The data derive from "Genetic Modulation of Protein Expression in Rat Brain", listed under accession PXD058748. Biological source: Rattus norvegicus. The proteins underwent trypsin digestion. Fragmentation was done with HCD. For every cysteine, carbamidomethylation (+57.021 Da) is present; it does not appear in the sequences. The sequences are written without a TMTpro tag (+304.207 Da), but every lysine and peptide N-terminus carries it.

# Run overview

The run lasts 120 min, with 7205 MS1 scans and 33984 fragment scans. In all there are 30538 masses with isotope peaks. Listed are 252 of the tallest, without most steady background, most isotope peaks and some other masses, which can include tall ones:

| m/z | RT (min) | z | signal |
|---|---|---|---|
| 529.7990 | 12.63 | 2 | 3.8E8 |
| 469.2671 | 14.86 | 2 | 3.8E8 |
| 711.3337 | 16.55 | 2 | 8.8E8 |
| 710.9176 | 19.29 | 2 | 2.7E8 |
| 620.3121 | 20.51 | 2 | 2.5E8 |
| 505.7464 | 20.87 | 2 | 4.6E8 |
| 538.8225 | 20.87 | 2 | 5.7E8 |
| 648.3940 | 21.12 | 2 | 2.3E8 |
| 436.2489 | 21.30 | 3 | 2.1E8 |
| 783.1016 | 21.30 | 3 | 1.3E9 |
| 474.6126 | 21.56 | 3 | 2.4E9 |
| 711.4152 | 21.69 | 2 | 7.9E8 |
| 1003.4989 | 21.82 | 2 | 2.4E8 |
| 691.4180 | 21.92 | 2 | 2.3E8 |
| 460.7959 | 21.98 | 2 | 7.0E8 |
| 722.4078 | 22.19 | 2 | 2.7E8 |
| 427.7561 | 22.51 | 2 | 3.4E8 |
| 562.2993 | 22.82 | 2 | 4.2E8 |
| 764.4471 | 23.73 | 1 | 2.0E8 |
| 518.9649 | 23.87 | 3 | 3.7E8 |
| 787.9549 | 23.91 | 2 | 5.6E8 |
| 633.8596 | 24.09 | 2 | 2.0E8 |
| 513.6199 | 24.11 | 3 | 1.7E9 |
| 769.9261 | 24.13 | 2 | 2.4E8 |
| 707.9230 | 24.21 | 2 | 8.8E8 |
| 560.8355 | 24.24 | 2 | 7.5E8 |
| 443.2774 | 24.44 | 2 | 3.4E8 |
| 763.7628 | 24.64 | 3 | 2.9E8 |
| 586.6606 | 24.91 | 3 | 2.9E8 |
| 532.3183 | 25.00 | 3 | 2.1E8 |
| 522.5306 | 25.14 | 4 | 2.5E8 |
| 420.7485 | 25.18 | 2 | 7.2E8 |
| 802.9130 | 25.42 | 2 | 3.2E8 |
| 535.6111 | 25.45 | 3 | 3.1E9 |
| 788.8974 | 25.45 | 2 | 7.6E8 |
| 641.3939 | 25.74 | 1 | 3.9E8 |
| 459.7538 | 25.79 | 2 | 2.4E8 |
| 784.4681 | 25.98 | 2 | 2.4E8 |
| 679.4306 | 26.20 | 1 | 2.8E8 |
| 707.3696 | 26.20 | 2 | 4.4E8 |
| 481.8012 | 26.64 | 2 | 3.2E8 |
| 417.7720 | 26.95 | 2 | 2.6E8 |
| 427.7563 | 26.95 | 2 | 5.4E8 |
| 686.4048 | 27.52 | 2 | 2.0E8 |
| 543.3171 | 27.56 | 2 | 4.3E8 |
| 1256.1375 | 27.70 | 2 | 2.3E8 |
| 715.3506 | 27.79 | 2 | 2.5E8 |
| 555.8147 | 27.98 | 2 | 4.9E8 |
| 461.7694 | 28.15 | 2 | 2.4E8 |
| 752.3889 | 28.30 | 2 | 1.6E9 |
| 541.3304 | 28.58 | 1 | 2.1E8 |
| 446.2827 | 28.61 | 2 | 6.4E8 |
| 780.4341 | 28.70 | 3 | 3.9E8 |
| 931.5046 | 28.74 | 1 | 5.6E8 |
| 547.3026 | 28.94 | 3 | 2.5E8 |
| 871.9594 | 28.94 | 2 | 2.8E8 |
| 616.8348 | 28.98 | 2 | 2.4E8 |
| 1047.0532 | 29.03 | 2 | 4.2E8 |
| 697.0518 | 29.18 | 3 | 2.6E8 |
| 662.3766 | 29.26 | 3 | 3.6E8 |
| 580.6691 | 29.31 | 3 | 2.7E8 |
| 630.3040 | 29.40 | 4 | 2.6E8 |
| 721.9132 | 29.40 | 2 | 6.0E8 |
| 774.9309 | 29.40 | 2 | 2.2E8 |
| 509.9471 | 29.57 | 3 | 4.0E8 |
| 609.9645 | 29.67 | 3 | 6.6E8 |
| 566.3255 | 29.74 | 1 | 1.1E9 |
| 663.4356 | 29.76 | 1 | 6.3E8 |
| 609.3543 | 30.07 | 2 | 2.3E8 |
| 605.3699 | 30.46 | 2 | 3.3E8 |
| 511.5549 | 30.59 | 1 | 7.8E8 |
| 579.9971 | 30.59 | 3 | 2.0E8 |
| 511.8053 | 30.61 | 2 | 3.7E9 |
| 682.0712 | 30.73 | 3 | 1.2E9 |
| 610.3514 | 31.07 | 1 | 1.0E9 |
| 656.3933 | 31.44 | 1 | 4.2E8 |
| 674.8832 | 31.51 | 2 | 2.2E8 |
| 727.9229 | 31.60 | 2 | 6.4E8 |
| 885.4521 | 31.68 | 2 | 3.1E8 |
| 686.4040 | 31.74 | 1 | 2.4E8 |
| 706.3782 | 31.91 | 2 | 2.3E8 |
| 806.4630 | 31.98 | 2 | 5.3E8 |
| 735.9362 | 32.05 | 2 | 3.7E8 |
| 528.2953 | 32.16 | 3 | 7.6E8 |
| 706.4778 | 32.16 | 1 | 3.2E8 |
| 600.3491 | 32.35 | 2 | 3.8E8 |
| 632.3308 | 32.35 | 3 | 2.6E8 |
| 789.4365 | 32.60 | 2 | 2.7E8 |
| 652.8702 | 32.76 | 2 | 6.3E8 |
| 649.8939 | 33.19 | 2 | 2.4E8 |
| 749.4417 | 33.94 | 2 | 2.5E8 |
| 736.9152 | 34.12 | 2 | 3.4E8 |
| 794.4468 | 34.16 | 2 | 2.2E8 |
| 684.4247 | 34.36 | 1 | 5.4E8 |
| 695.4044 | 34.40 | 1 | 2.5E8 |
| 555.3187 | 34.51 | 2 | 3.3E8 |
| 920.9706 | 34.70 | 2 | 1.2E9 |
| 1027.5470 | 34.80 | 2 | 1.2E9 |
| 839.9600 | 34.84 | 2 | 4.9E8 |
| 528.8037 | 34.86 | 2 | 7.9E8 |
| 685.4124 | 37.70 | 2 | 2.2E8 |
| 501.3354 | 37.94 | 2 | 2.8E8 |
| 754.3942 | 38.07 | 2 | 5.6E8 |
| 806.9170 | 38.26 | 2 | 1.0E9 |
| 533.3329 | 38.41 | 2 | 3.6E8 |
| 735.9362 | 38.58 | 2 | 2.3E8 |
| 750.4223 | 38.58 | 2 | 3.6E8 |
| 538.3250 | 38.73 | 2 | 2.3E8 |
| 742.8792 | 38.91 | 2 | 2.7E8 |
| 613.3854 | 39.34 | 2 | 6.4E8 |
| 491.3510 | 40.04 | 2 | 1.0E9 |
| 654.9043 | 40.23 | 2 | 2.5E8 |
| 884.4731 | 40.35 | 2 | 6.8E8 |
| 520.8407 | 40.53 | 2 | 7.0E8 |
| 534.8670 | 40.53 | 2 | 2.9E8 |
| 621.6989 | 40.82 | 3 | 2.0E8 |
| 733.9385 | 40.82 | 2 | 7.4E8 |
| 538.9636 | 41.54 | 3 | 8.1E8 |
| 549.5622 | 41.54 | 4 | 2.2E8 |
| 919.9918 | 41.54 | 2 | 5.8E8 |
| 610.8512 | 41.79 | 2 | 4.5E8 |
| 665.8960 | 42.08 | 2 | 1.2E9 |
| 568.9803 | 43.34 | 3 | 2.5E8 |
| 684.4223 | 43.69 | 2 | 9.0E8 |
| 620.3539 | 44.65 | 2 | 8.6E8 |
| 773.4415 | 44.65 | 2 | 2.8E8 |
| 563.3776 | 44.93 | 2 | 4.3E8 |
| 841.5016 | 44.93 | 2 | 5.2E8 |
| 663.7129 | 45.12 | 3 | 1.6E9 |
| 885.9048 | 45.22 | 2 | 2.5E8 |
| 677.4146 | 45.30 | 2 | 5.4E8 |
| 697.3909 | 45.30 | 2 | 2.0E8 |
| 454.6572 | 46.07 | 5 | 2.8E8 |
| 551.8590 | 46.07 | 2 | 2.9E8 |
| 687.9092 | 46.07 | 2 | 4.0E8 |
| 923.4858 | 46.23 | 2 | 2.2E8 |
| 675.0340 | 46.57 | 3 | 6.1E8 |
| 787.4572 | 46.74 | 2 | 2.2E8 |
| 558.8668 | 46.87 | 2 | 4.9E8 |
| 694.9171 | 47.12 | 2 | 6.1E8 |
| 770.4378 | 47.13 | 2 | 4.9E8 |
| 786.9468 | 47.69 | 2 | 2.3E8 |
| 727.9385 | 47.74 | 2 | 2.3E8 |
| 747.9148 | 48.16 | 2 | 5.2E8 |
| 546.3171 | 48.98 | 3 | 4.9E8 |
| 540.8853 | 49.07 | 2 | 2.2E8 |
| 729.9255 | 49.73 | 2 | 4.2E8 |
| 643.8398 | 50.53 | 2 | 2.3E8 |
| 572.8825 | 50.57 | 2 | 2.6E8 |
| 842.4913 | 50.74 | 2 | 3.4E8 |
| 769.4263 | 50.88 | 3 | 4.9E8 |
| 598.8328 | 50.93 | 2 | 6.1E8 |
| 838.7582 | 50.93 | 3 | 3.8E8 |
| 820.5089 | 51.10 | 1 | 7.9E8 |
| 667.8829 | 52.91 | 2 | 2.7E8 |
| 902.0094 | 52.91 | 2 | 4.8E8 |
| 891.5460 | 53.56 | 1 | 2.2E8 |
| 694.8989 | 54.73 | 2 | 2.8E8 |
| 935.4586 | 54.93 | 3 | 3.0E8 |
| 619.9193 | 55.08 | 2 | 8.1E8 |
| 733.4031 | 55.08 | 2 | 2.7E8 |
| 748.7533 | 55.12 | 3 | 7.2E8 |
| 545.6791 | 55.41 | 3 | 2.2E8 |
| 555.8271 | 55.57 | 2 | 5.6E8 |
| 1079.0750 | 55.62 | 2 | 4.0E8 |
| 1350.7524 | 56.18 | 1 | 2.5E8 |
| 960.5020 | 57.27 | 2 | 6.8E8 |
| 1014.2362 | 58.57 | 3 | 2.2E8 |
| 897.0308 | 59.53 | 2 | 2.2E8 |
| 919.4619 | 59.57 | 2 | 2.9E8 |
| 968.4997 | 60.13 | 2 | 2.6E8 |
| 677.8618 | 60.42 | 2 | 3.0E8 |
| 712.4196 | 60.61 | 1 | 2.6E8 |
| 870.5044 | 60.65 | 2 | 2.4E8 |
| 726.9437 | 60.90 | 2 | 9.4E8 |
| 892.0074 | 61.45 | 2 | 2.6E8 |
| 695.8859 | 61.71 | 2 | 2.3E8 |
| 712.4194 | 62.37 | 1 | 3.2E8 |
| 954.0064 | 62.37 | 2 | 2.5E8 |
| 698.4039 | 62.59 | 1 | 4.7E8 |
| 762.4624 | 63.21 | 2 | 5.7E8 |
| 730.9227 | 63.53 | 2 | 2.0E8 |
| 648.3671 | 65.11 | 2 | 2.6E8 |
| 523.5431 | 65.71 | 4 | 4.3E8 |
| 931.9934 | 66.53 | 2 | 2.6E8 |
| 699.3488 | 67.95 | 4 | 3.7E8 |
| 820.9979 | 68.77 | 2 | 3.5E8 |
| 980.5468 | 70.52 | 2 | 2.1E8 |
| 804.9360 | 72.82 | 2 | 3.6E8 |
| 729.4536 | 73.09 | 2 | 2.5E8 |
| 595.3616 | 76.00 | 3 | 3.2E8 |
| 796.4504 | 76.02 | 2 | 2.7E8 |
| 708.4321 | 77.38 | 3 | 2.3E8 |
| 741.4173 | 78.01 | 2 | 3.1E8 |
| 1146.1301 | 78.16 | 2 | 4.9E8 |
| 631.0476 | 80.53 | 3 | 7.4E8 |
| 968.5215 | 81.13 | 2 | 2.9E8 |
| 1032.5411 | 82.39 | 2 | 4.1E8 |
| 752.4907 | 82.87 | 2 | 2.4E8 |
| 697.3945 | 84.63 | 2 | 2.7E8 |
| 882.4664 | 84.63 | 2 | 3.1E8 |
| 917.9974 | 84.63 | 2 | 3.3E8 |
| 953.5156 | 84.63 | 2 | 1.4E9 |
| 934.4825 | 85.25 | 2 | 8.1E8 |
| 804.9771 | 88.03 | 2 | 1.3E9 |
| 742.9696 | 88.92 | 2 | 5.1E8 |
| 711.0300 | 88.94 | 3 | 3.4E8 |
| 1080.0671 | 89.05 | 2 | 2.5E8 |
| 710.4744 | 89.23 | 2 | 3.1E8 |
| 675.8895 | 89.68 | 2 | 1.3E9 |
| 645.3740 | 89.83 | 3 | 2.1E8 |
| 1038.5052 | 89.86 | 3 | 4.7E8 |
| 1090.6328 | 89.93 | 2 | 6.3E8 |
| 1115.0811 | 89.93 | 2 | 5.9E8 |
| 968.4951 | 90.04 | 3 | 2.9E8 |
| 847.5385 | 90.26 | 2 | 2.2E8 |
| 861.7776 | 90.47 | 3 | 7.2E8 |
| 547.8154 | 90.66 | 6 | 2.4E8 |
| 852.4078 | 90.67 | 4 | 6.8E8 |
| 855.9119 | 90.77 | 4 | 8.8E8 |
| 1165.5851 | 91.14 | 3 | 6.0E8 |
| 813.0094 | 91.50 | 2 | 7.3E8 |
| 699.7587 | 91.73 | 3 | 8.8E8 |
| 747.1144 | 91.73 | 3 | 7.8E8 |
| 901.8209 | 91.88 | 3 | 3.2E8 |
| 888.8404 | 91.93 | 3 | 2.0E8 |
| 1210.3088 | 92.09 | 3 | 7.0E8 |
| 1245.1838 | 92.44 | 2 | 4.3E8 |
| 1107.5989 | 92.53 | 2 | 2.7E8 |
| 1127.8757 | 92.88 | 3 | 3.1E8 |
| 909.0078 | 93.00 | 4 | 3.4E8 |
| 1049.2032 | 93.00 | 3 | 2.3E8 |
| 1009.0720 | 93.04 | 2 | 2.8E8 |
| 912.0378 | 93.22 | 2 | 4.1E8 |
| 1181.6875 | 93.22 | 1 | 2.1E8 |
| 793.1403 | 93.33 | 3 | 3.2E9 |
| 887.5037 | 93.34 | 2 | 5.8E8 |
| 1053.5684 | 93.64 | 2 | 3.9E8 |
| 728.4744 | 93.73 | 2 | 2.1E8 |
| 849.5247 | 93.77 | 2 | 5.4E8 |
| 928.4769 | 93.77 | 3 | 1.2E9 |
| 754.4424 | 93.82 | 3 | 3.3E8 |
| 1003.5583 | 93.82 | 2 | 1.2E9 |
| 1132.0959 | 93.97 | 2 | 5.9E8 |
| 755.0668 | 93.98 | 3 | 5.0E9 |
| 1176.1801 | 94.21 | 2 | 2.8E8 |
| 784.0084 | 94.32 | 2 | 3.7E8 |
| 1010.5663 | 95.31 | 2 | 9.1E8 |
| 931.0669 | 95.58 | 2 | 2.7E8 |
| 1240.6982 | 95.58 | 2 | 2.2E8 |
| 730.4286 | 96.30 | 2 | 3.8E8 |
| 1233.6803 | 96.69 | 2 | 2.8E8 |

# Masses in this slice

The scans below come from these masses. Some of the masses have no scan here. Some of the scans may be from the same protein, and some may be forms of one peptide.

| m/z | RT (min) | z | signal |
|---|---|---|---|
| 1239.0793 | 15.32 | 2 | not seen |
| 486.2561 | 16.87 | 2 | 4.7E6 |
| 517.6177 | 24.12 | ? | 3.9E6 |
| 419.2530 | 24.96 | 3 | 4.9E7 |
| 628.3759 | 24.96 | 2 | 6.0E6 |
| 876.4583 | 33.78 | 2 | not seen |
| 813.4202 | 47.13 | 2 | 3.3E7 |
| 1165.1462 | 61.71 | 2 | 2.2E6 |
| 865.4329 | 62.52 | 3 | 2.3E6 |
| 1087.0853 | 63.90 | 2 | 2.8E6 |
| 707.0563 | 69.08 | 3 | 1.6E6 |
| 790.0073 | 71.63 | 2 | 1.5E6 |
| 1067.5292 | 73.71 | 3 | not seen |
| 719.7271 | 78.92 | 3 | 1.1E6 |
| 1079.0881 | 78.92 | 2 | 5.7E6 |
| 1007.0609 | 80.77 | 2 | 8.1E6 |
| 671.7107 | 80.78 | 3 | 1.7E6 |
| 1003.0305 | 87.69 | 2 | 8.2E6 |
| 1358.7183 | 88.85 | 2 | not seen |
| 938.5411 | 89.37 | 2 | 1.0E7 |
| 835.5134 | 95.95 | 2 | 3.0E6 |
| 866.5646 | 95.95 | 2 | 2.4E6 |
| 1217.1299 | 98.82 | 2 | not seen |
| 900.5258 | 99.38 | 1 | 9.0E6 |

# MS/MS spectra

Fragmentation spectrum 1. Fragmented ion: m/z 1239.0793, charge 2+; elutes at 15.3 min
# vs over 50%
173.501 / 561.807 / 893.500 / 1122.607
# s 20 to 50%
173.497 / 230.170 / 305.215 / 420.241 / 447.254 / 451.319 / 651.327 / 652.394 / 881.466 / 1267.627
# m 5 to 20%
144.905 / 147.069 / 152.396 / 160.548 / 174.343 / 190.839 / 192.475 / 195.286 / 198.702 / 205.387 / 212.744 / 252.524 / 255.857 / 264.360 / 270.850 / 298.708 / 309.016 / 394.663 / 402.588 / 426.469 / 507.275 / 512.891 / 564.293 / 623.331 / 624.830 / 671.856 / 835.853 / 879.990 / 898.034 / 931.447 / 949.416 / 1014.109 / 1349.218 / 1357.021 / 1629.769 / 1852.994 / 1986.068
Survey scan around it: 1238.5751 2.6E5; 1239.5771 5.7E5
Identified fragments: y1 at 451.319 | y3 at 652.394 | y6 at 881.466 | b1 at 420.241 | b2 at 507.275 | b3 at 564.293 | b4 at 651.327 | a4 at 623.331 | intact tag at 305.215
Peptide candidates: {"DSGSPTGGDSDNTTGGDSNK": 0.90}

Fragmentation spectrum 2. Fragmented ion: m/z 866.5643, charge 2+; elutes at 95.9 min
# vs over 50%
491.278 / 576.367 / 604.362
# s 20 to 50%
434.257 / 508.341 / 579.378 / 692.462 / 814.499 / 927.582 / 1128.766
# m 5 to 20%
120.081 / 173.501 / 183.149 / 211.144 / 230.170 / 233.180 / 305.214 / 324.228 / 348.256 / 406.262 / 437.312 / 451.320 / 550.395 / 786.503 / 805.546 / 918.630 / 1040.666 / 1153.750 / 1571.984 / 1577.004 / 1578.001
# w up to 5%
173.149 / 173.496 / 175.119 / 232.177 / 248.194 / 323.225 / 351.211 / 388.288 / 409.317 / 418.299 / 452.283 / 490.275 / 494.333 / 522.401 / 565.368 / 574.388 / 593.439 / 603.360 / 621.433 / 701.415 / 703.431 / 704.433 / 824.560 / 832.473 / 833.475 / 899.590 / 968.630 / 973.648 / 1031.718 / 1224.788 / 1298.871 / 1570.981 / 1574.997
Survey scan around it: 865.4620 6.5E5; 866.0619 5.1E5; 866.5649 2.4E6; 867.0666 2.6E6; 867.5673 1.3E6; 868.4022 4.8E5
Identified fragments: y1 at 451.320 | y2 at 508.341 | y3 at 579.378 | y4 at 692.462 | y5 at 805.546 | y6 at 918.630 | y7 at 1031.718 | y8 at 1128.766 | y9(2+) at 621.433 | y10 at 1298.871 | b1 at 434.257 | b2 at 491.278 | b3 at 604.362 | b4 at 701.415 | b5 at 814.499 | b6 at 927.582 | b7 at 1040.666 | b8 at 1153.750 | b9 at 1224.788 | a1 at 406.262 | a3 at 576.367 | a5 at 786.503 | a6 at 899.590 | internal IP-CO at 183.149 | internal IP at 211.144 | internal IPL at 324.228 | internal IPLI at 437.312 | internal PLIIL at 550.395 | intact tag at 305.214
Peptide candidates: {"EGIPLIILAGK": 0.99}

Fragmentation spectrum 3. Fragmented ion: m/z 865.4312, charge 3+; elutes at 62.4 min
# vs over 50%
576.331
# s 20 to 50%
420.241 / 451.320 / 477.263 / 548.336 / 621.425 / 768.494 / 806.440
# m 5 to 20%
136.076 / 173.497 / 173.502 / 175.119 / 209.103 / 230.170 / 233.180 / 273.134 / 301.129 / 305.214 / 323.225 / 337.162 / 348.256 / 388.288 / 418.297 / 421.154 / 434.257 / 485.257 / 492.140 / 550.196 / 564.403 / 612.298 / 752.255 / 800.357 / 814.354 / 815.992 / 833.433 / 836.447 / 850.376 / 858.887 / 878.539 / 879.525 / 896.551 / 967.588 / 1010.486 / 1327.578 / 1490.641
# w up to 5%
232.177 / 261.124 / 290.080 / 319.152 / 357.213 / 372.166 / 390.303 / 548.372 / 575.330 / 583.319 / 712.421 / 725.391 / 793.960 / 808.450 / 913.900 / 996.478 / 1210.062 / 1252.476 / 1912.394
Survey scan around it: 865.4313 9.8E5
Identified fragments: y1 at 451.320 | y2 at 564.403 | y3 at 621.425 | y4 at 768.494 | y5 at 896.551 | y6 at 967.588 | b1 at 420.241 | b2 at 477.263 | b3 at 576.331 | b5 at 836.447 | b6 at 996.478 | b9 at 1327.578 | b10 at 1490.641 | b11(2+) at 814.354 | b13(2+) at 913.900 | y5-NH3 at 879.525 | a3 at 548.336 | a5 at 808.450 | internal HA at 209.103 | internal PY at 261.124 | internal YH-CO at 273.134 | internal CE at 290.080 | internal YH at 301.129 | internal HAQ at 337.162 | internal YHA at 372.166 | internal PYC at 421.154 | internal CESD at 492.140 | internal PYCE at 550.196 | internal PYCESD at 752.255 | imm. Y at 136.076 | intact tag at 305.214
Peptide candidates: {"DGVPYCESDYHAQFGIK": 0.99}

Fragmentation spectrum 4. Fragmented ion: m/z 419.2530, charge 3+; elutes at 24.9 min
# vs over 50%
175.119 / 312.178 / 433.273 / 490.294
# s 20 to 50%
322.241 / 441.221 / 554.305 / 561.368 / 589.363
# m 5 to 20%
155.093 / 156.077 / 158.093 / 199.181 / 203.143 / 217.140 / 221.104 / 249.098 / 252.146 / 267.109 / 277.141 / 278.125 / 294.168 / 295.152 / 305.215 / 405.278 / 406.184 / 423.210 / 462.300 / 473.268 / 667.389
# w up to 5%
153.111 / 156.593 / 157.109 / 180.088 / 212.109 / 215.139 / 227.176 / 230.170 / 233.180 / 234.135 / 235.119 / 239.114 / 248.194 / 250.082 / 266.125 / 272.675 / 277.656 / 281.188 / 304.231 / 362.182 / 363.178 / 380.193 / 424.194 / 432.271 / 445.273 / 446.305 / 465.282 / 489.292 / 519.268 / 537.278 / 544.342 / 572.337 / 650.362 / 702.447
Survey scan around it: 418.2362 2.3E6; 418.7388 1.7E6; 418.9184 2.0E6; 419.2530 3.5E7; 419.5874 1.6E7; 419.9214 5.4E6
Identified fragments: y1 at 175.119 | y2 at 312.178 | y2(2+) at 156.593 | y3 at 441.221 | y4 at 554.305 | y4(2+) at 277.656 | y5 at 667.389 | b1 at 433.273 | b2 at 490.294 | b3 at 589.363 | b4 at 702.447 | y1-H2O at 157.109 | y1-NH3 at 158.093 | y2-H2O at 294.168 | y2-NH3 at 295.152 | y3-H2O at 423.210 | y3-NH3 at 424.194 | y3-H2O(2+) at 212.109 | y4-NH3 at 537.278 | y5-NH3 at 650.362 | b2-NH3 at 473.268 | b3-NH3 at 572.337 | a1 at 405.278 | a2 at 462.300 | a3 at 561.368 | internal LL-CO at 199.181 | internal LL at 227.176 | internal EH-CO at 239.114 | internal EH-H2O at 249.098 | internal EH at 267.109 | internal LEH-H2O at 362.182 | internal LEH at 380.193 | intact tag at 305.215
Peptide candidates: {"QGVLLEHR": 0.99}

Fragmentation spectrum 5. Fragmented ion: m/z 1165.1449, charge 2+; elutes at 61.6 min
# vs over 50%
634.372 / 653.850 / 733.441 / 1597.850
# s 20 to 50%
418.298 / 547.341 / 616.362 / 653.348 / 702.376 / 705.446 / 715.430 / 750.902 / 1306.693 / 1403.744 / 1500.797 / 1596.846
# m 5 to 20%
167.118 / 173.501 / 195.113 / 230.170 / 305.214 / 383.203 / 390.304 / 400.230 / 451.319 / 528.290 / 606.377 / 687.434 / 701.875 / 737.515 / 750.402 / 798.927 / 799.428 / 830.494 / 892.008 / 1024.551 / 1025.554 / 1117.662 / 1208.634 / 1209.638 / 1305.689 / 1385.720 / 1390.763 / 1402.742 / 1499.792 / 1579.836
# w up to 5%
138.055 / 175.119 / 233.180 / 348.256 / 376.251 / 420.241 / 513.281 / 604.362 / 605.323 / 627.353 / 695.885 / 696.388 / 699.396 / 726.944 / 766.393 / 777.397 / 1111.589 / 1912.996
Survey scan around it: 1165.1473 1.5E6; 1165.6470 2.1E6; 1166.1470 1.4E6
Identified fragments: y1 at 175.119 | y4 at 400.230 | y6 at 528.290 | y7 at 627.353 | y12 at 1024.551 | y13 at 1111.589 | y14 at 1208.634 | y15 at 1305.689 | y15(2+) at 653.348 | y16 at 1402.742 | y16(2+) at 701.875 | y17 at 1499.792 | y17(2+) at 750.402 | y18 at 1596.846 | y18(2+) at 798.927 | b1 at 418.298 | b2 at 547.341 | b3 at 634.372 | b4 at 733.441 | b5 at 830.494 | y4-NH3 at 383.203 | y16-NH3 at 1385.720 | b3-H2O at 616.362 | b4-H2O at 715.430 | a1 at 390.304 | a3 at 606.377 | a4 at 705.446 | internal PP-CO at 167.118 | internal PP at 195.113 | intact tag at 305.214 | y15(2+)+i at 653.850 | y17(2+)+i at 750.902 | y12+i at 1025.554 | y14+i at 1209.638
Peptide candidates: {"LESVPPPPPSPSAAAVGAPGAR": 0.99}

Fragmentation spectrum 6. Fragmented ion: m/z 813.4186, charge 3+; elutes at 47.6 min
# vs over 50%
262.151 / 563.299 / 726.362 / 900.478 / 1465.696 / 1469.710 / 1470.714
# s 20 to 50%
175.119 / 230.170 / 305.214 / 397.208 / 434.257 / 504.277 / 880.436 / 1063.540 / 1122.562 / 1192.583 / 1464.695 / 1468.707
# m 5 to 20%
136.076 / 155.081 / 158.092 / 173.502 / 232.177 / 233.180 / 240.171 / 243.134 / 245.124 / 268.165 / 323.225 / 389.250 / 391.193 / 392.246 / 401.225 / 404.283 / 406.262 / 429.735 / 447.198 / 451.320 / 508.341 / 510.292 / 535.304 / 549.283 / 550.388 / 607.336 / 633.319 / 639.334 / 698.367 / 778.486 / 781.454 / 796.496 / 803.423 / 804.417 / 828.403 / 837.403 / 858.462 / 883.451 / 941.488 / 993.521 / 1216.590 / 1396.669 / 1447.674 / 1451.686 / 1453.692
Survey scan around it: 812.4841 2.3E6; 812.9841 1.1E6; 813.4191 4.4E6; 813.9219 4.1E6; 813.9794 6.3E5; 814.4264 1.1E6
Identified fragments: y1 at 175.119 | y2 at 262.151 | y9 at 837.403 | y13 at 1216.590 | b1 at 392.246 | b4 at 607.336 | b7 at 858.462 | y1-NH3 at 158.092 | y2-NH3 at 245.124 | intact tag at 305.214
Peptide candidates: {"STGGPPGPGPLPGPQGLSSSSGSR": 0.90}
Probably co-isolated: EEYPGIEIESR [z=2] - y3 at 391.193 | y4 at 504.277 | b2 at 563.299 | y5 at 633.319 | b3 at 726.362 | y7 at 803.423 | b5 at 880.436 | y8 at 900.478 | b6 at 993.521 | y9 at 1063.540 | b7 at 1122.562 | y10 at 1192.583

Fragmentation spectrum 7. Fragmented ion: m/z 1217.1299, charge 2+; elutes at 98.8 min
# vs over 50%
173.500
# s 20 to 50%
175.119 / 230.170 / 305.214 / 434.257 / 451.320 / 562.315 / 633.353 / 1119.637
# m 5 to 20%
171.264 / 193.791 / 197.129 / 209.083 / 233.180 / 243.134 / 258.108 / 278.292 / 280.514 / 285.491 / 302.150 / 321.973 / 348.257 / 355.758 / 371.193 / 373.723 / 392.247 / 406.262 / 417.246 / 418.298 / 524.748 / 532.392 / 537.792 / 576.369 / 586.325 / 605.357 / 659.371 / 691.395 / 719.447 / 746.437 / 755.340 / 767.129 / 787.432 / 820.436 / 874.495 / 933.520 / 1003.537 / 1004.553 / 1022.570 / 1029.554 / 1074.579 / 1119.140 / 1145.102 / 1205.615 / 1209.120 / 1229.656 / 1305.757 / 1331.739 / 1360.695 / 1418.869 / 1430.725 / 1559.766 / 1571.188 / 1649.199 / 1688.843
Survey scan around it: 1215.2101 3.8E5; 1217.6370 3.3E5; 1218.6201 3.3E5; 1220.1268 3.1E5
Identified fragments: y1 at 175.119 | y3 at 417.246 | y5 at 659.371 | y6 at 787.432 | y8 at 1029.554 | y12 at 1430.725 | y13 at 1559.766 | b1 at 434.257 | b2 at 562.315 | b3 at 633.353 | b4 at 746.437 | b5 at 874.495 | b6 at 1003.537 | b7 at 1074.579 | b8 at 1205.615 | a1 at 406.262 | a3 at 605.357 | internal LQE at 371.193 | intact tag at 305.214
Peptide candidates: {"EQALQEAMAQLEQLELER": 0.99}

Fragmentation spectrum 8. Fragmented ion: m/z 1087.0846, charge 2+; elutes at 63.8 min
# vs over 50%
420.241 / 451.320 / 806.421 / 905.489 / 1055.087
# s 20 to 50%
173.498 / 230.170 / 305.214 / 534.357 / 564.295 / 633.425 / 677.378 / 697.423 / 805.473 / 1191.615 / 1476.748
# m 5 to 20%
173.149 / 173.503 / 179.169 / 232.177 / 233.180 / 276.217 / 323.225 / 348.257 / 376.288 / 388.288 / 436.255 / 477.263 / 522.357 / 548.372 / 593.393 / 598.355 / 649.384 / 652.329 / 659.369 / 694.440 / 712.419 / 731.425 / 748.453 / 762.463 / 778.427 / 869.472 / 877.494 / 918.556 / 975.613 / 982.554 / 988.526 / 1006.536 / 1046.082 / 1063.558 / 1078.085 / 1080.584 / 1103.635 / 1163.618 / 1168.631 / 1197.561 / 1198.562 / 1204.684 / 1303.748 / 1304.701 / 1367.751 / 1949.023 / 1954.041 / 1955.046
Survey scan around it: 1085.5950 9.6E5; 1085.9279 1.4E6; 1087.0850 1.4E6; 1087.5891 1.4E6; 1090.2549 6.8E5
Identified fragments: y1 at 451.320 | y2 at 598.355 | y3 at 697.423 | y5 at 869.472 | y6 at 982.554 | y10 at 1367.751 | b1 at 420.241 | b2 at 477.263 | b3 at 564.295 | b4 at 677.378 | b5 at 806.421 | b6 at 905.489 | b7 at 1006.536 | b8 at 1063.558 | b9 at 1191.615 | b10 at 1304.701 | b12 at 1476.748 | y2-CH4SO at 534.357 | y3-CH4SO at 633.425 | y4-CH4SO at 748.453 | y5-CH4SO at 805.473 | y6-CH4SO at 918.556 | y8-CH4SO at 1103.635 | y9-CH4SO at 1204.684 | y10-CH4SO at 1303.748 | b4-H2O at 659.369 | b7-H2O at 988.526 | a4 at 649.384 | a5 at 778.427 | a6 at 877.494 | a9 at 1163.618 | parent-CH4SO(2+) at 1055.087 | parent-H2O(2+) at 1078.085 | intact tag at 305.214
Peptide candidates: {"DGSLEVTGQLGDVM[Oxidation]K": 0.99}

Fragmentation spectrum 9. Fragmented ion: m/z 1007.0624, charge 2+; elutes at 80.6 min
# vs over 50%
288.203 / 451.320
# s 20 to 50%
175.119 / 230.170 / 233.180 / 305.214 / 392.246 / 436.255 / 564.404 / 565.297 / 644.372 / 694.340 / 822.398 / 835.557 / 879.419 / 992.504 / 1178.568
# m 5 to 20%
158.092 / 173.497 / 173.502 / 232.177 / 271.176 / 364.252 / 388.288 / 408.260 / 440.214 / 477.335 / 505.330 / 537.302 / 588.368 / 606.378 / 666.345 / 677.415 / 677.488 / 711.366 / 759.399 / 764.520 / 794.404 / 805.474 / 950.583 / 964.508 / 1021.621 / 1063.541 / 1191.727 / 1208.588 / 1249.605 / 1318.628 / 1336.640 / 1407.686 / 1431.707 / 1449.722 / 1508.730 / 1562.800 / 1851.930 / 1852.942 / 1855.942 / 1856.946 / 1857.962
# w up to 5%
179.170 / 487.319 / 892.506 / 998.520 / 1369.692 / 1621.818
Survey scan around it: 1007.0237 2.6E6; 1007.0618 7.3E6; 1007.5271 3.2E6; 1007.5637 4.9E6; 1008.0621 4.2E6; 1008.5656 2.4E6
Identified fragments: y1 at 451.320 | y2 at 564.404 | y3 at 677.488 | y4 at 764.520 | y5 at 835.557 | y6 at 950.583 | y7 at 1021.621 | y9 at 1191.727 | b1 at 436.255 | b2 at 565.297 | b3 at 694.340 | b4 at 822.398 | b5 at 879.419 | b6 at 992.504 | b7 at 1063.541 | b8 at 1178.568 | b9 at 1249.605 | b10 at 1336.640 | b11 at 1449.722 | b12 at 1562.800 | b10-H2O at 1318.628 | b11-H2O at 1431.707 | a1 at 408.260 | a2 at 537.302 | a3 at 666.345 | a4 at 794.404 | a6 at 964.508 | intact tag at 305.214
Peptide candidates: {"MEEQGLADASLLK": 0.99}

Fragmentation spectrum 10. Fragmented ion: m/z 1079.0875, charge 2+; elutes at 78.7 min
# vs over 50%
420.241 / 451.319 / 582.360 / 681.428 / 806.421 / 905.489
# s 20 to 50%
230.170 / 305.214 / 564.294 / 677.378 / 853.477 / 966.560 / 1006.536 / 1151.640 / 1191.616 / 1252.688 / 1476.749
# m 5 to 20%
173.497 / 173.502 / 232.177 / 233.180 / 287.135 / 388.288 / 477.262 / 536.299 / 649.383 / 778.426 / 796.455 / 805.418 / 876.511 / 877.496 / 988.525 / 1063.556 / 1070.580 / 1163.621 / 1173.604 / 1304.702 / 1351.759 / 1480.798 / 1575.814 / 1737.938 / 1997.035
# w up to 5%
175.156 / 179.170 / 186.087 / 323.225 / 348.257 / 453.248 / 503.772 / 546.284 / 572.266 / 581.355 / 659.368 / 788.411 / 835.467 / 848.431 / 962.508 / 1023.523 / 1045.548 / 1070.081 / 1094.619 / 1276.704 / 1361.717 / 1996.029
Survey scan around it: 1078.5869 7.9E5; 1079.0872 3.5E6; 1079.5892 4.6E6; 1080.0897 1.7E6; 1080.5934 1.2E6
Against scan 8, the neutral mass is about 15.99 Da lighter. Recurring here: that scan's b5, b6, b7, b8, b9, b10, b12 and y1. Shifted by that mass: scan 8's y2 to 582.360, y3 to 681.428, y5 to 853.477, y6 to 966.560, y10 to 1351.759.
Identified fragments: y1 at 451.319 | y2 at 582.360 | y3 at 681.428 | y4 at 796.455 | y5 at 853.477 | y6 at 966.560 | y7 at 1094.619 | y8 at 1151.640 | y9 at 1252.688 | y10 at 1351.759 | y11 at 1480.798 | y14 at 1737.938 | b1 at 420.241 | b2 at 477.262 | b3 at 564.294 | b4 at 677.378 | b5 at 806.421 | b6 at 905.489 | b7 at 1006.536 | b8 at 1063.556 | b9 at 1191.616 | b10 at 1304.702 | b11 at 1361.717 | b12 at 1476.749 | b13 at 1575.814 | y5-H2O at 835.467 | b3-H2O at 546.284 | b4-H2O at 659.368 | b5-H2O at 788.411 | b7-H2O at 988.525 | b8-H2O at 1045.548 | b9-H2O at 1173.604 | a3 at 536.299 | a4 at 649.383 | a5 at 778.426 | a6 at 877.496 | a9 at 1163.621 | a10 at 1276.704 | parent-H2O(2+) at 1070.081 | parent-NH3(2+) at 1070.580 | internal GQ at 186.087 | internal TGQ at 287.135 | intact tag at 305.214
Peptide candidates: {"DGSLEVTGQLGDVMK": 0.99}

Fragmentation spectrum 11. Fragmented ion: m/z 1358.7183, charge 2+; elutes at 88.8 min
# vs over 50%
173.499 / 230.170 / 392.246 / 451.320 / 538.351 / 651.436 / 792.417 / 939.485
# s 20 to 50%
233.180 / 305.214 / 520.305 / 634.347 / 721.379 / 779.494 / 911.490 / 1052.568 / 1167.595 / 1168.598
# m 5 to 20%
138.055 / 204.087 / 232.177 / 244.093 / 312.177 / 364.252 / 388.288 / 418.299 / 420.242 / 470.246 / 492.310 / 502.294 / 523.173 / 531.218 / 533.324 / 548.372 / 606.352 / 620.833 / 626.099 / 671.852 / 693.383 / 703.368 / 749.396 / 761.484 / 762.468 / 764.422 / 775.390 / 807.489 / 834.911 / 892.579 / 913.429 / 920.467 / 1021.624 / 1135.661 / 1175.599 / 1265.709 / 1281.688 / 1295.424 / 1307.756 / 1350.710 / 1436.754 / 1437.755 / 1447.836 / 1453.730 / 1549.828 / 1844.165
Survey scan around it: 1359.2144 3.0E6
Identified fragments: y1 at 451.320 | y2 at 538.351 | y3 at 651.436 | y4 at 779.494 | y5 at 892.579 | y6 at 1021.624 | y7 at 1135.661 | y10 at 1436.754 | y11 at 1549.828 | b1 at 392.246 | b2 at 520.305 | b3 at 634.347 | b4 at 721.379 | b5 at 792.417 | b6 at 939.485 | b7 at 1052.568 | b8 at 1167.595 | y4-H2O at 761.484 | y4-NH3 at 762.468 | b2-H2O at 502.294 | b4-H2O at 703.368 | b5-NH3 at 775.390 | a1 at 364.252 | a2 at 492.310 | a3 at 606.352 | a4 at 693.383 | a5 at 764.422 | a6 at 911.490 | internal EN at 244.093 | intact tag at 305.214 | b8+i at 1168.598 | y10+i at 1437.755
Peptide candidates: {"SQNSAFLDLGDENEIQLSK": 0.99}

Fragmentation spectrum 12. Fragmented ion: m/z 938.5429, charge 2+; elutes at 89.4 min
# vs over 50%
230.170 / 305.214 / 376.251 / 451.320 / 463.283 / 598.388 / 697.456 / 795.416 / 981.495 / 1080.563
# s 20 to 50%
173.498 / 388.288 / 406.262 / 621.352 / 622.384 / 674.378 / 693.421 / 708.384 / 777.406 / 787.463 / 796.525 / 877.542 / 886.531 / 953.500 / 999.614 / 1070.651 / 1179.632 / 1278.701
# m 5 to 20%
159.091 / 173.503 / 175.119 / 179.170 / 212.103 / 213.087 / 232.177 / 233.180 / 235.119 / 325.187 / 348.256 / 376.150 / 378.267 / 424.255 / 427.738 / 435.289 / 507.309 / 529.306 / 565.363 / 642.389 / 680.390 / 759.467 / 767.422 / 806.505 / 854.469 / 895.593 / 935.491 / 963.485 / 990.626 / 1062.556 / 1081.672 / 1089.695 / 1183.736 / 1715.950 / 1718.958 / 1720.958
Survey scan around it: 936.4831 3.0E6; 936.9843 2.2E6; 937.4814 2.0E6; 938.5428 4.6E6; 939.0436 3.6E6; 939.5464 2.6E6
Identified fragments: y1 at 451.320 | y2 at 598.388 | y3 at 697.456 | y4 at 796.525 | y5 at 895.593 | y6 at 1081.672 | b1 at 406.262 | b2 at 507.309 | b3 at 621.352 | b4 at 708.384 | b5 at 795.416 | b6 at 981.495 | b7 at 1080.563 | b8 at 1179.632 | b9 at 1278.701 | b5-H2O at 777.406 | b6-H2O at 963.485 | b7-H2O at 1062.556 | a1 at 378.267 | a4 at 680.390 | a5 at 767.422 | a6 at 953.500 | imm. W at 159.091 | intact tag at 305.214
Peptide candidates: {"TTNSSWVVVFK": 0.99}

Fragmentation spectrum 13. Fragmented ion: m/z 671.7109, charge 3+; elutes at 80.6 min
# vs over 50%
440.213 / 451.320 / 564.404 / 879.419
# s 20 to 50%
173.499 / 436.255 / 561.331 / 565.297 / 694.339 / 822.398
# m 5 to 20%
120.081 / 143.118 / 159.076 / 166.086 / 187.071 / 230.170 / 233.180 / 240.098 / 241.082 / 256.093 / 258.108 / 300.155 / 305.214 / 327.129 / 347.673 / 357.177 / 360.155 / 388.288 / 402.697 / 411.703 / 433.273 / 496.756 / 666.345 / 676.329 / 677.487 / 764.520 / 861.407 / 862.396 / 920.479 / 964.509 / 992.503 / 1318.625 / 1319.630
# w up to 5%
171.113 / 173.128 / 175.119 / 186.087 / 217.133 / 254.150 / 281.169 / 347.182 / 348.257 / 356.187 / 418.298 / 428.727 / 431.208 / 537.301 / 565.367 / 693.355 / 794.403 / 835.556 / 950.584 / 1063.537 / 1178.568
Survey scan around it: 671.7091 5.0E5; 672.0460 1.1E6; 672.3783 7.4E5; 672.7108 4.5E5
Same neutral mass as scan 9, in a different charge state and at about the same time. The peaks in common include that scan's b7, b8, y1, y2, y3, y4, y5 and y6.
Identified fragments: y1 at 451.320 | y2 at 564.404 | y3 at 677.487 | y4 at 764.520 | y5 at 835.556 | y6 at 950.584 | b1 at 436.255 | b2 at 565.297 | b3 at 694.339 | b4 at 822.398 | b5 at 879.419 | b6 at 992.503 | b7 at 1063.537 | b8 at 1178.568 | b3-H2O at 676.329 | b5-H2O at 861.407 | b5-NH3 at 862.396 | b10-H2O at 1318.625 | a2 at 537.301 | a3 at 666.345 | a4 at 794.403 | a6 at 964.509 | internal GL-CO at 143.118 | internal AS at 159.076 | internal GL at 171.113 | internal QG at 186.087 | internal AD at 187.071 | internal EQ-H2O at 240.098 | internal EQ at 258.108 | internal LAD at 300.155 | internal GLAD at 357.177 | intact tag at 305.214 | b10-H2O+i at 1319.630
Peptide candidates: {"MEEQGLADASLLK": 0.99}

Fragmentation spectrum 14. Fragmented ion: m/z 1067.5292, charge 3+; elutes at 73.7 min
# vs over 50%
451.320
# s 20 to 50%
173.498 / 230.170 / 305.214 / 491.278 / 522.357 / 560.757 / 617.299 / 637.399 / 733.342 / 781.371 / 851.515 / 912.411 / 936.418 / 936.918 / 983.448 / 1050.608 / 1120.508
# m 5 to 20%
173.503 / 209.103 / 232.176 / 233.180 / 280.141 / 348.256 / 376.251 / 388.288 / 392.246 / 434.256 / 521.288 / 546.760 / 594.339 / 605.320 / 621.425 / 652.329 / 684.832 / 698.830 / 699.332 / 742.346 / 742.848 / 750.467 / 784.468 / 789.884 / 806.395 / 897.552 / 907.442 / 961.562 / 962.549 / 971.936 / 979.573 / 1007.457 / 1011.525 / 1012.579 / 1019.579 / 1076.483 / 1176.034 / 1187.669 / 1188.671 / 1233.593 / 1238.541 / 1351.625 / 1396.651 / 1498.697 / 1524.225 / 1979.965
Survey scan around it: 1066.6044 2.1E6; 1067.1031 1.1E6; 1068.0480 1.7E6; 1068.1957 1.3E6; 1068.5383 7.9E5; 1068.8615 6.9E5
Identified fragments: y1 at 451.320 | y2 at 522.357 | y3 at 621.425 | y4 at 750.467 | y5 at 851.515 | y6 at 979.573 | y7 at 1050.608 | y8 at 1187.669 | y8(2+) at 594.339 | b1 at 392.246 | b2 at 521.288 | b3 at 652.329 | b4 at 781.371 | b5 at 912.411 | b6 at 983.448 | b7 at 1120.508 | b7(2+) at 560.757 | b8 at 1233.593 | b8(2+) at 617.299 | b9 at 1396.651 | b9(2+) at 698.830 | b10(2+) at 742.346 | b13(2+) at 936.418 | b14(2+) at 971.936 | b15(2+) at 1007.457 | y6-H2O at 961.562 | y6-NH3 at 962.549 | b10-H2O(2+) at 733.342 | b11-H2O(2+) at 789.884 | internal AH at 209.103 | internal AAH at 280.141 | intact tag at 305.214 | b9(2+)+i at 699.332 | b10(2+)+i at 742.848 | b13(2+)+i at 936.918 | y8+i at 1188.671
Peptide candidates: {"SEMEMAHLYSLCDAAHAQTEVAK": 0.99}

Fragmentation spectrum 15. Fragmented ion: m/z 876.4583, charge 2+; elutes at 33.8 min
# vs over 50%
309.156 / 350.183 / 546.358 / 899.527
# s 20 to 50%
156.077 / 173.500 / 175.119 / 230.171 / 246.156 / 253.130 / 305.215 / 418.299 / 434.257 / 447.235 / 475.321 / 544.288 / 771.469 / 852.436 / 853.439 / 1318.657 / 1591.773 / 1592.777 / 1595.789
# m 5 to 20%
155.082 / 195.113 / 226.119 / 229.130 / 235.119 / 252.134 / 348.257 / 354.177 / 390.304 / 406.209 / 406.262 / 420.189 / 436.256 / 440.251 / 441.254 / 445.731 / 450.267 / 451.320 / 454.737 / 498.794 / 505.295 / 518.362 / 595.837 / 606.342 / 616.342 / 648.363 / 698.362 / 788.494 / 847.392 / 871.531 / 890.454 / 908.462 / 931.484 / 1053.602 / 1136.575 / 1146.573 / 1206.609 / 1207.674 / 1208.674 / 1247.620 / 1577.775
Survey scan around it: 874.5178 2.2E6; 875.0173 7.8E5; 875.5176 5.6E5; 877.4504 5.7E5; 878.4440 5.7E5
Identified fragments: y1 at 175.119 | y2 at 246.156 | y5 at 616.342 | y8 at 931.484 | y10 at 1146.573 | y11 at 1247.620 | y12 at 1318.657 | b1 at 434.257 | b2 at 505.295 | b3 at 606.342 | b6 at 908.462 | b8 at 1136.575 | y2-NH3 at 229.130 | b6-H2O at 890.454 | a1 at 406.262 | intact tag at 305.215
Peptide candidates: {"EATSQSVEQLEAR": 0.99}

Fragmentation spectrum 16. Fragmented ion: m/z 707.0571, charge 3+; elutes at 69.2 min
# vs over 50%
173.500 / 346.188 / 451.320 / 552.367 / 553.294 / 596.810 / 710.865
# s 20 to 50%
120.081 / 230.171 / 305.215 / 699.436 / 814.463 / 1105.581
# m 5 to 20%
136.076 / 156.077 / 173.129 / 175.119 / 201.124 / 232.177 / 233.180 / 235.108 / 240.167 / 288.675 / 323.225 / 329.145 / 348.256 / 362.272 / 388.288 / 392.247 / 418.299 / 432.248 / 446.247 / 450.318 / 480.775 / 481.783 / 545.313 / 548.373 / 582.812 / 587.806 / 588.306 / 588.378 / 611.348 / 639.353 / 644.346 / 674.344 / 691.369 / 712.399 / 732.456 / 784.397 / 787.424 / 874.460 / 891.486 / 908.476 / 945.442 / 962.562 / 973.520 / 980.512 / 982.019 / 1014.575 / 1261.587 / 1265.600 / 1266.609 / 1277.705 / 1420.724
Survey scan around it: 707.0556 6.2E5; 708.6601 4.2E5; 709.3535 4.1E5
Identified fragments: y1 at 451.320 | y2 at 552.367 | y3 at 699.436 | y4 at 814.463 | y6 at 1014.575 | b2(2+) at 288.675 | b3 at 691.369 | b3(2+) at 346.188 | b5 at 891.486 | b5(2+) at 446.247 | b7 at 1105.581 | b7(2+) at 553.294 | b8(2+) at 596.810 | b10 at 1420.724 | b10(2+) at 710.865 | b11(2+) at 784.397 | b3-NH3 at 674.344 | b4-NH3 at 787.424 | b5-NH3 at 874.460 | b6-NH3 at 973.520 | b8-H2O(2+) at 587.806 | b9-H2O(2+) at 644.346 | internal IS-CO at 173.129 | internal IS at 201.124 | imm. F at 120.081 | intact tag at 305.215 | b8-H2O(2+)+i at 588.306
Peptide candidates: {"RDDISVDSLDFTK": 0.99}

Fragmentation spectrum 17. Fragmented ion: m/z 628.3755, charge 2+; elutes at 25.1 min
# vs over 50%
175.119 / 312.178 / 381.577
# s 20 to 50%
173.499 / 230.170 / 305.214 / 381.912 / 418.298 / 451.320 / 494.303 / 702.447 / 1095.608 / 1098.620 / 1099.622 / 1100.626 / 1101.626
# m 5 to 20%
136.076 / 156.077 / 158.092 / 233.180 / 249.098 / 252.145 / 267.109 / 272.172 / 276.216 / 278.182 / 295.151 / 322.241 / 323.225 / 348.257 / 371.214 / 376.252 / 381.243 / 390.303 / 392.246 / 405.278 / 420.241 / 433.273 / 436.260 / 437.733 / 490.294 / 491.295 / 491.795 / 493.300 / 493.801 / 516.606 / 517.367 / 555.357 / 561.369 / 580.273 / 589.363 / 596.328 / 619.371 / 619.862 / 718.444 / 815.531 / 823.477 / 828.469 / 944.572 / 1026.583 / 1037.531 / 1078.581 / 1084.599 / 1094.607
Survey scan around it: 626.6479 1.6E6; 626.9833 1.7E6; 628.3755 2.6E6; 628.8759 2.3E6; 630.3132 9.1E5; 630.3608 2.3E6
The same neutral mass as scan 4, in a different charge state and at about the same time. Shared peaks include scan 4's b1, b2, b3, b4, y1 and y2.
Identified fragments: y1 at 175.119 | y2 at 312.178 | y7 at 823.477 | b1 at 433.273 | b2 at 490.294 | b3 at 589.363 | b4 at 702.447 | b5 at 815.531 | b6 at 944.572 | y1-NH3 at 158.092 | y2-NH3 at 295.151 | a1 at 405.278 | a3 at 561.369 | parent-H2O(2+) at 619.371 | parent-NH3(2+) at 619.862 | intact tag at 305.214
Peptide candidates: {"QGVLLEHR": 0.99}

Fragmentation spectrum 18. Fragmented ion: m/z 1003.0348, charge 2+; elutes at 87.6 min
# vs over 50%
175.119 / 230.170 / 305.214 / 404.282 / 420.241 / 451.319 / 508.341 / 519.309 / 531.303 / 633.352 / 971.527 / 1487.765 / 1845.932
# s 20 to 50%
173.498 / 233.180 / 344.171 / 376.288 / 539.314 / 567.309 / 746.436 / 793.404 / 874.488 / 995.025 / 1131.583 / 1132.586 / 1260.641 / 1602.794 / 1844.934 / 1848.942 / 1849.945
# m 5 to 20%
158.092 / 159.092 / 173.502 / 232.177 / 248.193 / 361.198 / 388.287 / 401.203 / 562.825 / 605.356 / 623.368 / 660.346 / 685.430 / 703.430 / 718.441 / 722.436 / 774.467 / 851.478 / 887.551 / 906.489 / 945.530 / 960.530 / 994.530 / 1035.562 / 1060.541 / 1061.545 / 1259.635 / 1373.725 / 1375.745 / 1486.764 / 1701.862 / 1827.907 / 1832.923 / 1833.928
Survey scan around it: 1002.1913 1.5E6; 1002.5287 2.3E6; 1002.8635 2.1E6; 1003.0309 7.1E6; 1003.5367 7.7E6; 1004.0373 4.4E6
Identified fragments: y1 at 175.119 | y2 at 361.198 | y4 at 531.303 | y5 at 660.346 | y9 at 1060.541 | y11 at 1259.635 | y13 at 1486.764 | b1 at 404.282 | b2 at 519.309 | b3 at 633.352 | b4 at 746.436 | b5 at 874.488 | b6 at 945.530 | y1-NH3 at 158.092 | y2-NH3 at 344.171 | a1 at 376.288 | a3 at 605.356 | a4 at 718.441 | parent-NH3(2+) at 994.530 | internal GELT at 401.203 | imm. W at 159.092 | intact tag at 305.214 | parent-NH3(2+)+i at 995.025 | y9+i at 1061.545
Peptide candidates: {"VDNIQAGELTEGIWR": 0.99}
Probably co-isolated: DFPELTM[Oxidation]EVDGK [z=2] - y1 at 451.319 | y2 at 508.341 | b2 at 567.309 | y3 at 623.368 | y4 at 722.436 | b4 at 793.404 | y5 at 851.478 | b5 at 906.489

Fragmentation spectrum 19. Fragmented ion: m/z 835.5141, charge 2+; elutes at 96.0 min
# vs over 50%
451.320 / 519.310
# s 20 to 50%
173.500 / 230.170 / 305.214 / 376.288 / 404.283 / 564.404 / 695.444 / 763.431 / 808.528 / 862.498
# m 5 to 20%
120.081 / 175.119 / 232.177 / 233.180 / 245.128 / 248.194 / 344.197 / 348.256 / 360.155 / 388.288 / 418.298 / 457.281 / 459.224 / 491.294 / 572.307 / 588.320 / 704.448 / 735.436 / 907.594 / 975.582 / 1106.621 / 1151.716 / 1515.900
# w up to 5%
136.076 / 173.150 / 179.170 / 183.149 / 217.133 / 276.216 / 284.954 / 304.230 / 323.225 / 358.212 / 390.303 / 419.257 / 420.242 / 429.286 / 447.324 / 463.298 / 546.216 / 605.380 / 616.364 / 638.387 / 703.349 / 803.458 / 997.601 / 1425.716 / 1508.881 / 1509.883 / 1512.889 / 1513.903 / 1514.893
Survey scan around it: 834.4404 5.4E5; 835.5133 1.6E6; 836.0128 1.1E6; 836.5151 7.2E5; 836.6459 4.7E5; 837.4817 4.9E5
Identified fragments: y1 at 451.320 | y2 at 564.404 | y3 at 695.444 | y4 at 808.528 | y5 at 907.594 | y7 at 1151.716 | b1 at 404.283 | b2 at 519.310 | b3 at 616.364 | b4 at 763.431 | b5 at 862.498 | b6 at 975.582 | b7 at 1106.621 | a1 at 376.288 | a4 at 735.436 | internal PF-CO at 217.133 | internal PF at 245.128 | internal PFV at 344.197 | internal DPF at 360.155 | internal PFVI at 457.281 | internal DPFV at 459.224 | internal PFVIM at 588.320 | imm. F at 120.081 | intact tag at 305.214
Peptide candidates: {"VDPFVIMIK": 0.99}

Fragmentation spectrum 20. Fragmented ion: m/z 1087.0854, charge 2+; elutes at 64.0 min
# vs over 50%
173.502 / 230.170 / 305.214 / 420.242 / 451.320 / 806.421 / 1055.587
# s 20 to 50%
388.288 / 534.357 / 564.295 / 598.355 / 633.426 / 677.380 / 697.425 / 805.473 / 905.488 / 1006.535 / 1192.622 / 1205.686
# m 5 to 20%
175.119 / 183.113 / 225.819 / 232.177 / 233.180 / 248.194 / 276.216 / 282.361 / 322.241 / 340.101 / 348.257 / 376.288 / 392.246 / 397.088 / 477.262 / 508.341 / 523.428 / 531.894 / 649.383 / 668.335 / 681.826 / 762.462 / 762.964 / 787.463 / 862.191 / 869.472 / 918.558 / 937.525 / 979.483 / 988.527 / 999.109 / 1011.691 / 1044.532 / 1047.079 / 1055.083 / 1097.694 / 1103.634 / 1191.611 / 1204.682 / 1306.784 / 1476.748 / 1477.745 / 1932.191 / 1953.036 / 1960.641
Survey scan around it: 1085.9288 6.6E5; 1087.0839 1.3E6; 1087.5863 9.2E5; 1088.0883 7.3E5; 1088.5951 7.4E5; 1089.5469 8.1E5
Same precursor as scan 8 and at about the same time. The peaks in common include scan 8's b6, b7, b9, b12, y1, y2, y3 and y5.
Identified fragments: y1 at 451.320 | y2 at 598.355 | y3 at 697.425 | y5 at 869.472 | b1 at 420.242 | b2 at 477.262 | b3 at 564.295 | b4 at 677.380 | b5 at 806.421 | b6 at 905.488 | b7 at 1006.535 | b9 at 1191.611 | b12 at 1476.748 | y2-CH4SO at 534.357 | y3-CH4SO at 633.426 | y5-CH4SO at 805.473 | y6-CH4SO at 918.558 | y8-CH4SO at 1103.634 | y9-CH4SO at 1204.682 | b7-H2O at 988.527 | a1 at 392.246 | a4 at 649.383 | parent-CH4SO(2+) at 1055.083 | intact tag at 305.214 | b9+i at 1192.622 | y9-CH4SO+i at 1205.686 | b12+i at 1477.745
Peptide candidates: {"DGSLEVTGQLGDVM[Oxidation]K": 0.99}

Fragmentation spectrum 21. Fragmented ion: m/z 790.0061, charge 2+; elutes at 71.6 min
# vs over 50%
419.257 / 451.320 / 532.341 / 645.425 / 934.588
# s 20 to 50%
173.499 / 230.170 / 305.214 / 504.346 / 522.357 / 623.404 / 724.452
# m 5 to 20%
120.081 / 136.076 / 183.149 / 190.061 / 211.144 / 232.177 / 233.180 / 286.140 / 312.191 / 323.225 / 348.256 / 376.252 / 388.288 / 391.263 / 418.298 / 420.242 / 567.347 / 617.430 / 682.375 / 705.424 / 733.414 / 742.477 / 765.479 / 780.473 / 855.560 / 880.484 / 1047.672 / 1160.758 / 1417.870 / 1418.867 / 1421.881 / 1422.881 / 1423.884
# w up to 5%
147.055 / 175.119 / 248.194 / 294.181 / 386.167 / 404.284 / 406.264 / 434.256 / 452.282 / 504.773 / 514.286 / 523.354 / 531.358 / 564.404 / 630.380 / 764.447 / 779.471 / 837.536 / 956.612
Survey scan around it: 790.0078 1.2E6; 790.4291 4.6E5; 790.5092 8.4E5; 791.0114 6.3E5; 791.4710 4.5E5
Identified fragments: y1 at 451.320 | y2 at 522.357 | y3 at 623.404 | y4 at 724.452 | y5 at 837.536 | y6 at 934.588 | y7 at 1047.672 | y8 at 1160.758 | b1 at 419.257 | b2 at 532.341 | b3 at 645.425 | b4 at 742.477 | b5 at 855.560 | b6 at 956.612 | a1 at 391.263 | a2 at 504.346 | a3 at 617.430 | internal LP-CO at 183.149 | internal LP at 211.144 | internal PIT-H2O at 294.181 | internal PIT at 312.191 | intact tag at 305.214
Peptide candidates: {"NILPITTAK": 0.99}

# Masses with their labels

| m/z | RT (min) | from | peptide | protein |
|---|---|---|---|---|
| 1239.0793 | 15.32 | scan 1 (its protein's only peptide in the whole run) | DSGSPTGGDSDNTTGGDSNK | Ttgn1 (rests on one peptide) |
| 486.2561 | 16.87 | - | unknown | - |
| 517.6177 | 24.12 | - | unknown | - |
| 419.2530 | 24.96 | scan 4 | QGVLLEHR | Prxl2a |
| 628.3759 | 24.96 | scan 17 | QGVLLEHR | Prxl2a |
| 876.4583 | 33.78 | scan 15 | EATSQSVEQLEAR | Homer3 |
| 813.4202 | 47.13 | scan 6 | STGGPPGPGPLPGPQGLSSSSGSR | Agap2 |
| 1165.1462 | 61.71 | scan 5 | LESVPPPPPSPSAAAVGAPGAR | Agap2 |
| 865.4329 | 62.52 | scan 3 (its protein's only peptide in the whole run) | DGVPYCESDYHAQFGIK | Ablim3 (rests on one peptide) |
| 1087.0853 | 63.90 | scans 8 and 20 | DGSLEVTGQLGDVM[Oxidation]K | Lonp1 |
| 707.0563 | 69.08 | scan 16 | RDDISVDSLDFTK | Ppp2r2c |
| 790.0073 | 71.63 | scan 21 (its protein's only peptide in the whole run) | NILPITTAK | Tut4 (rests on one peptide) |
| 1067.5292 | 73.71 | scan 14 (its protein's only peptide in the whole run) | SEMEMAHLYSLCDAAHAQTEVAK | Tomm70 (rests on one peptide) |
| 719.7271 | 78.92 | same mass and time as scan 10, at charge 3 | DGSLEVTGQLGDVMK | Lonp1 |
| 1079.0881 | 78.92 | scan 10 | DGSLEVTGQLGDVMK | Lonp1 |
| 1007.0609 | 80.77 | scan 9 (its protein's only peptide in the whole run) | MEEQGLADASLLK | Atxn10 (rests on one peptide) |
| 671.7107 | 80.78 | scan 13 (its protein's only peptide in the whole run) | MEEQGLADASLLK | Atxn10 (rests on one peptide) |
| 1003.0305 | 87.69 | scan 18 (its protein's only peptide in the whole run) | VDNIQAGELTEGIWR | Ssrp1 (rests on one peptide) |
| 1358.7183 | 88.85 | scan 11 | SQNSAFLDLGDENEIQLSK | Cadps2 |
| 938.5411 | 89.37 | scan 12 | TTNSSWVVVFK | Picalm |
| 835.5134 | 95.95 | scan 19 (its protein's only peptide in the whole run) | VDPFVIMIK | Pgap1 (rests on one peptide) |
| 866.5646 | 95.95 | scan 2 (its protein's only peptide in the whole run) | EGIPLIILAGK | Ireb2 (rests on one peptide) |
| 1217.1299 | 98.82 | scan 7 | EQALQEAMAQLEQLELER | Swap70 |
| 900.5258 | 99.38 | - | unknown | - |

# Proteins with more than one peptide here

- Scans 5 and 6: 2 peptides of Arf-GAP with GTPase, ANK repeat and PH domain-containing protein 2 (Agap2, Q8CGU4). These scans cover residues 24-45 and 349-372 of its 1186 residues.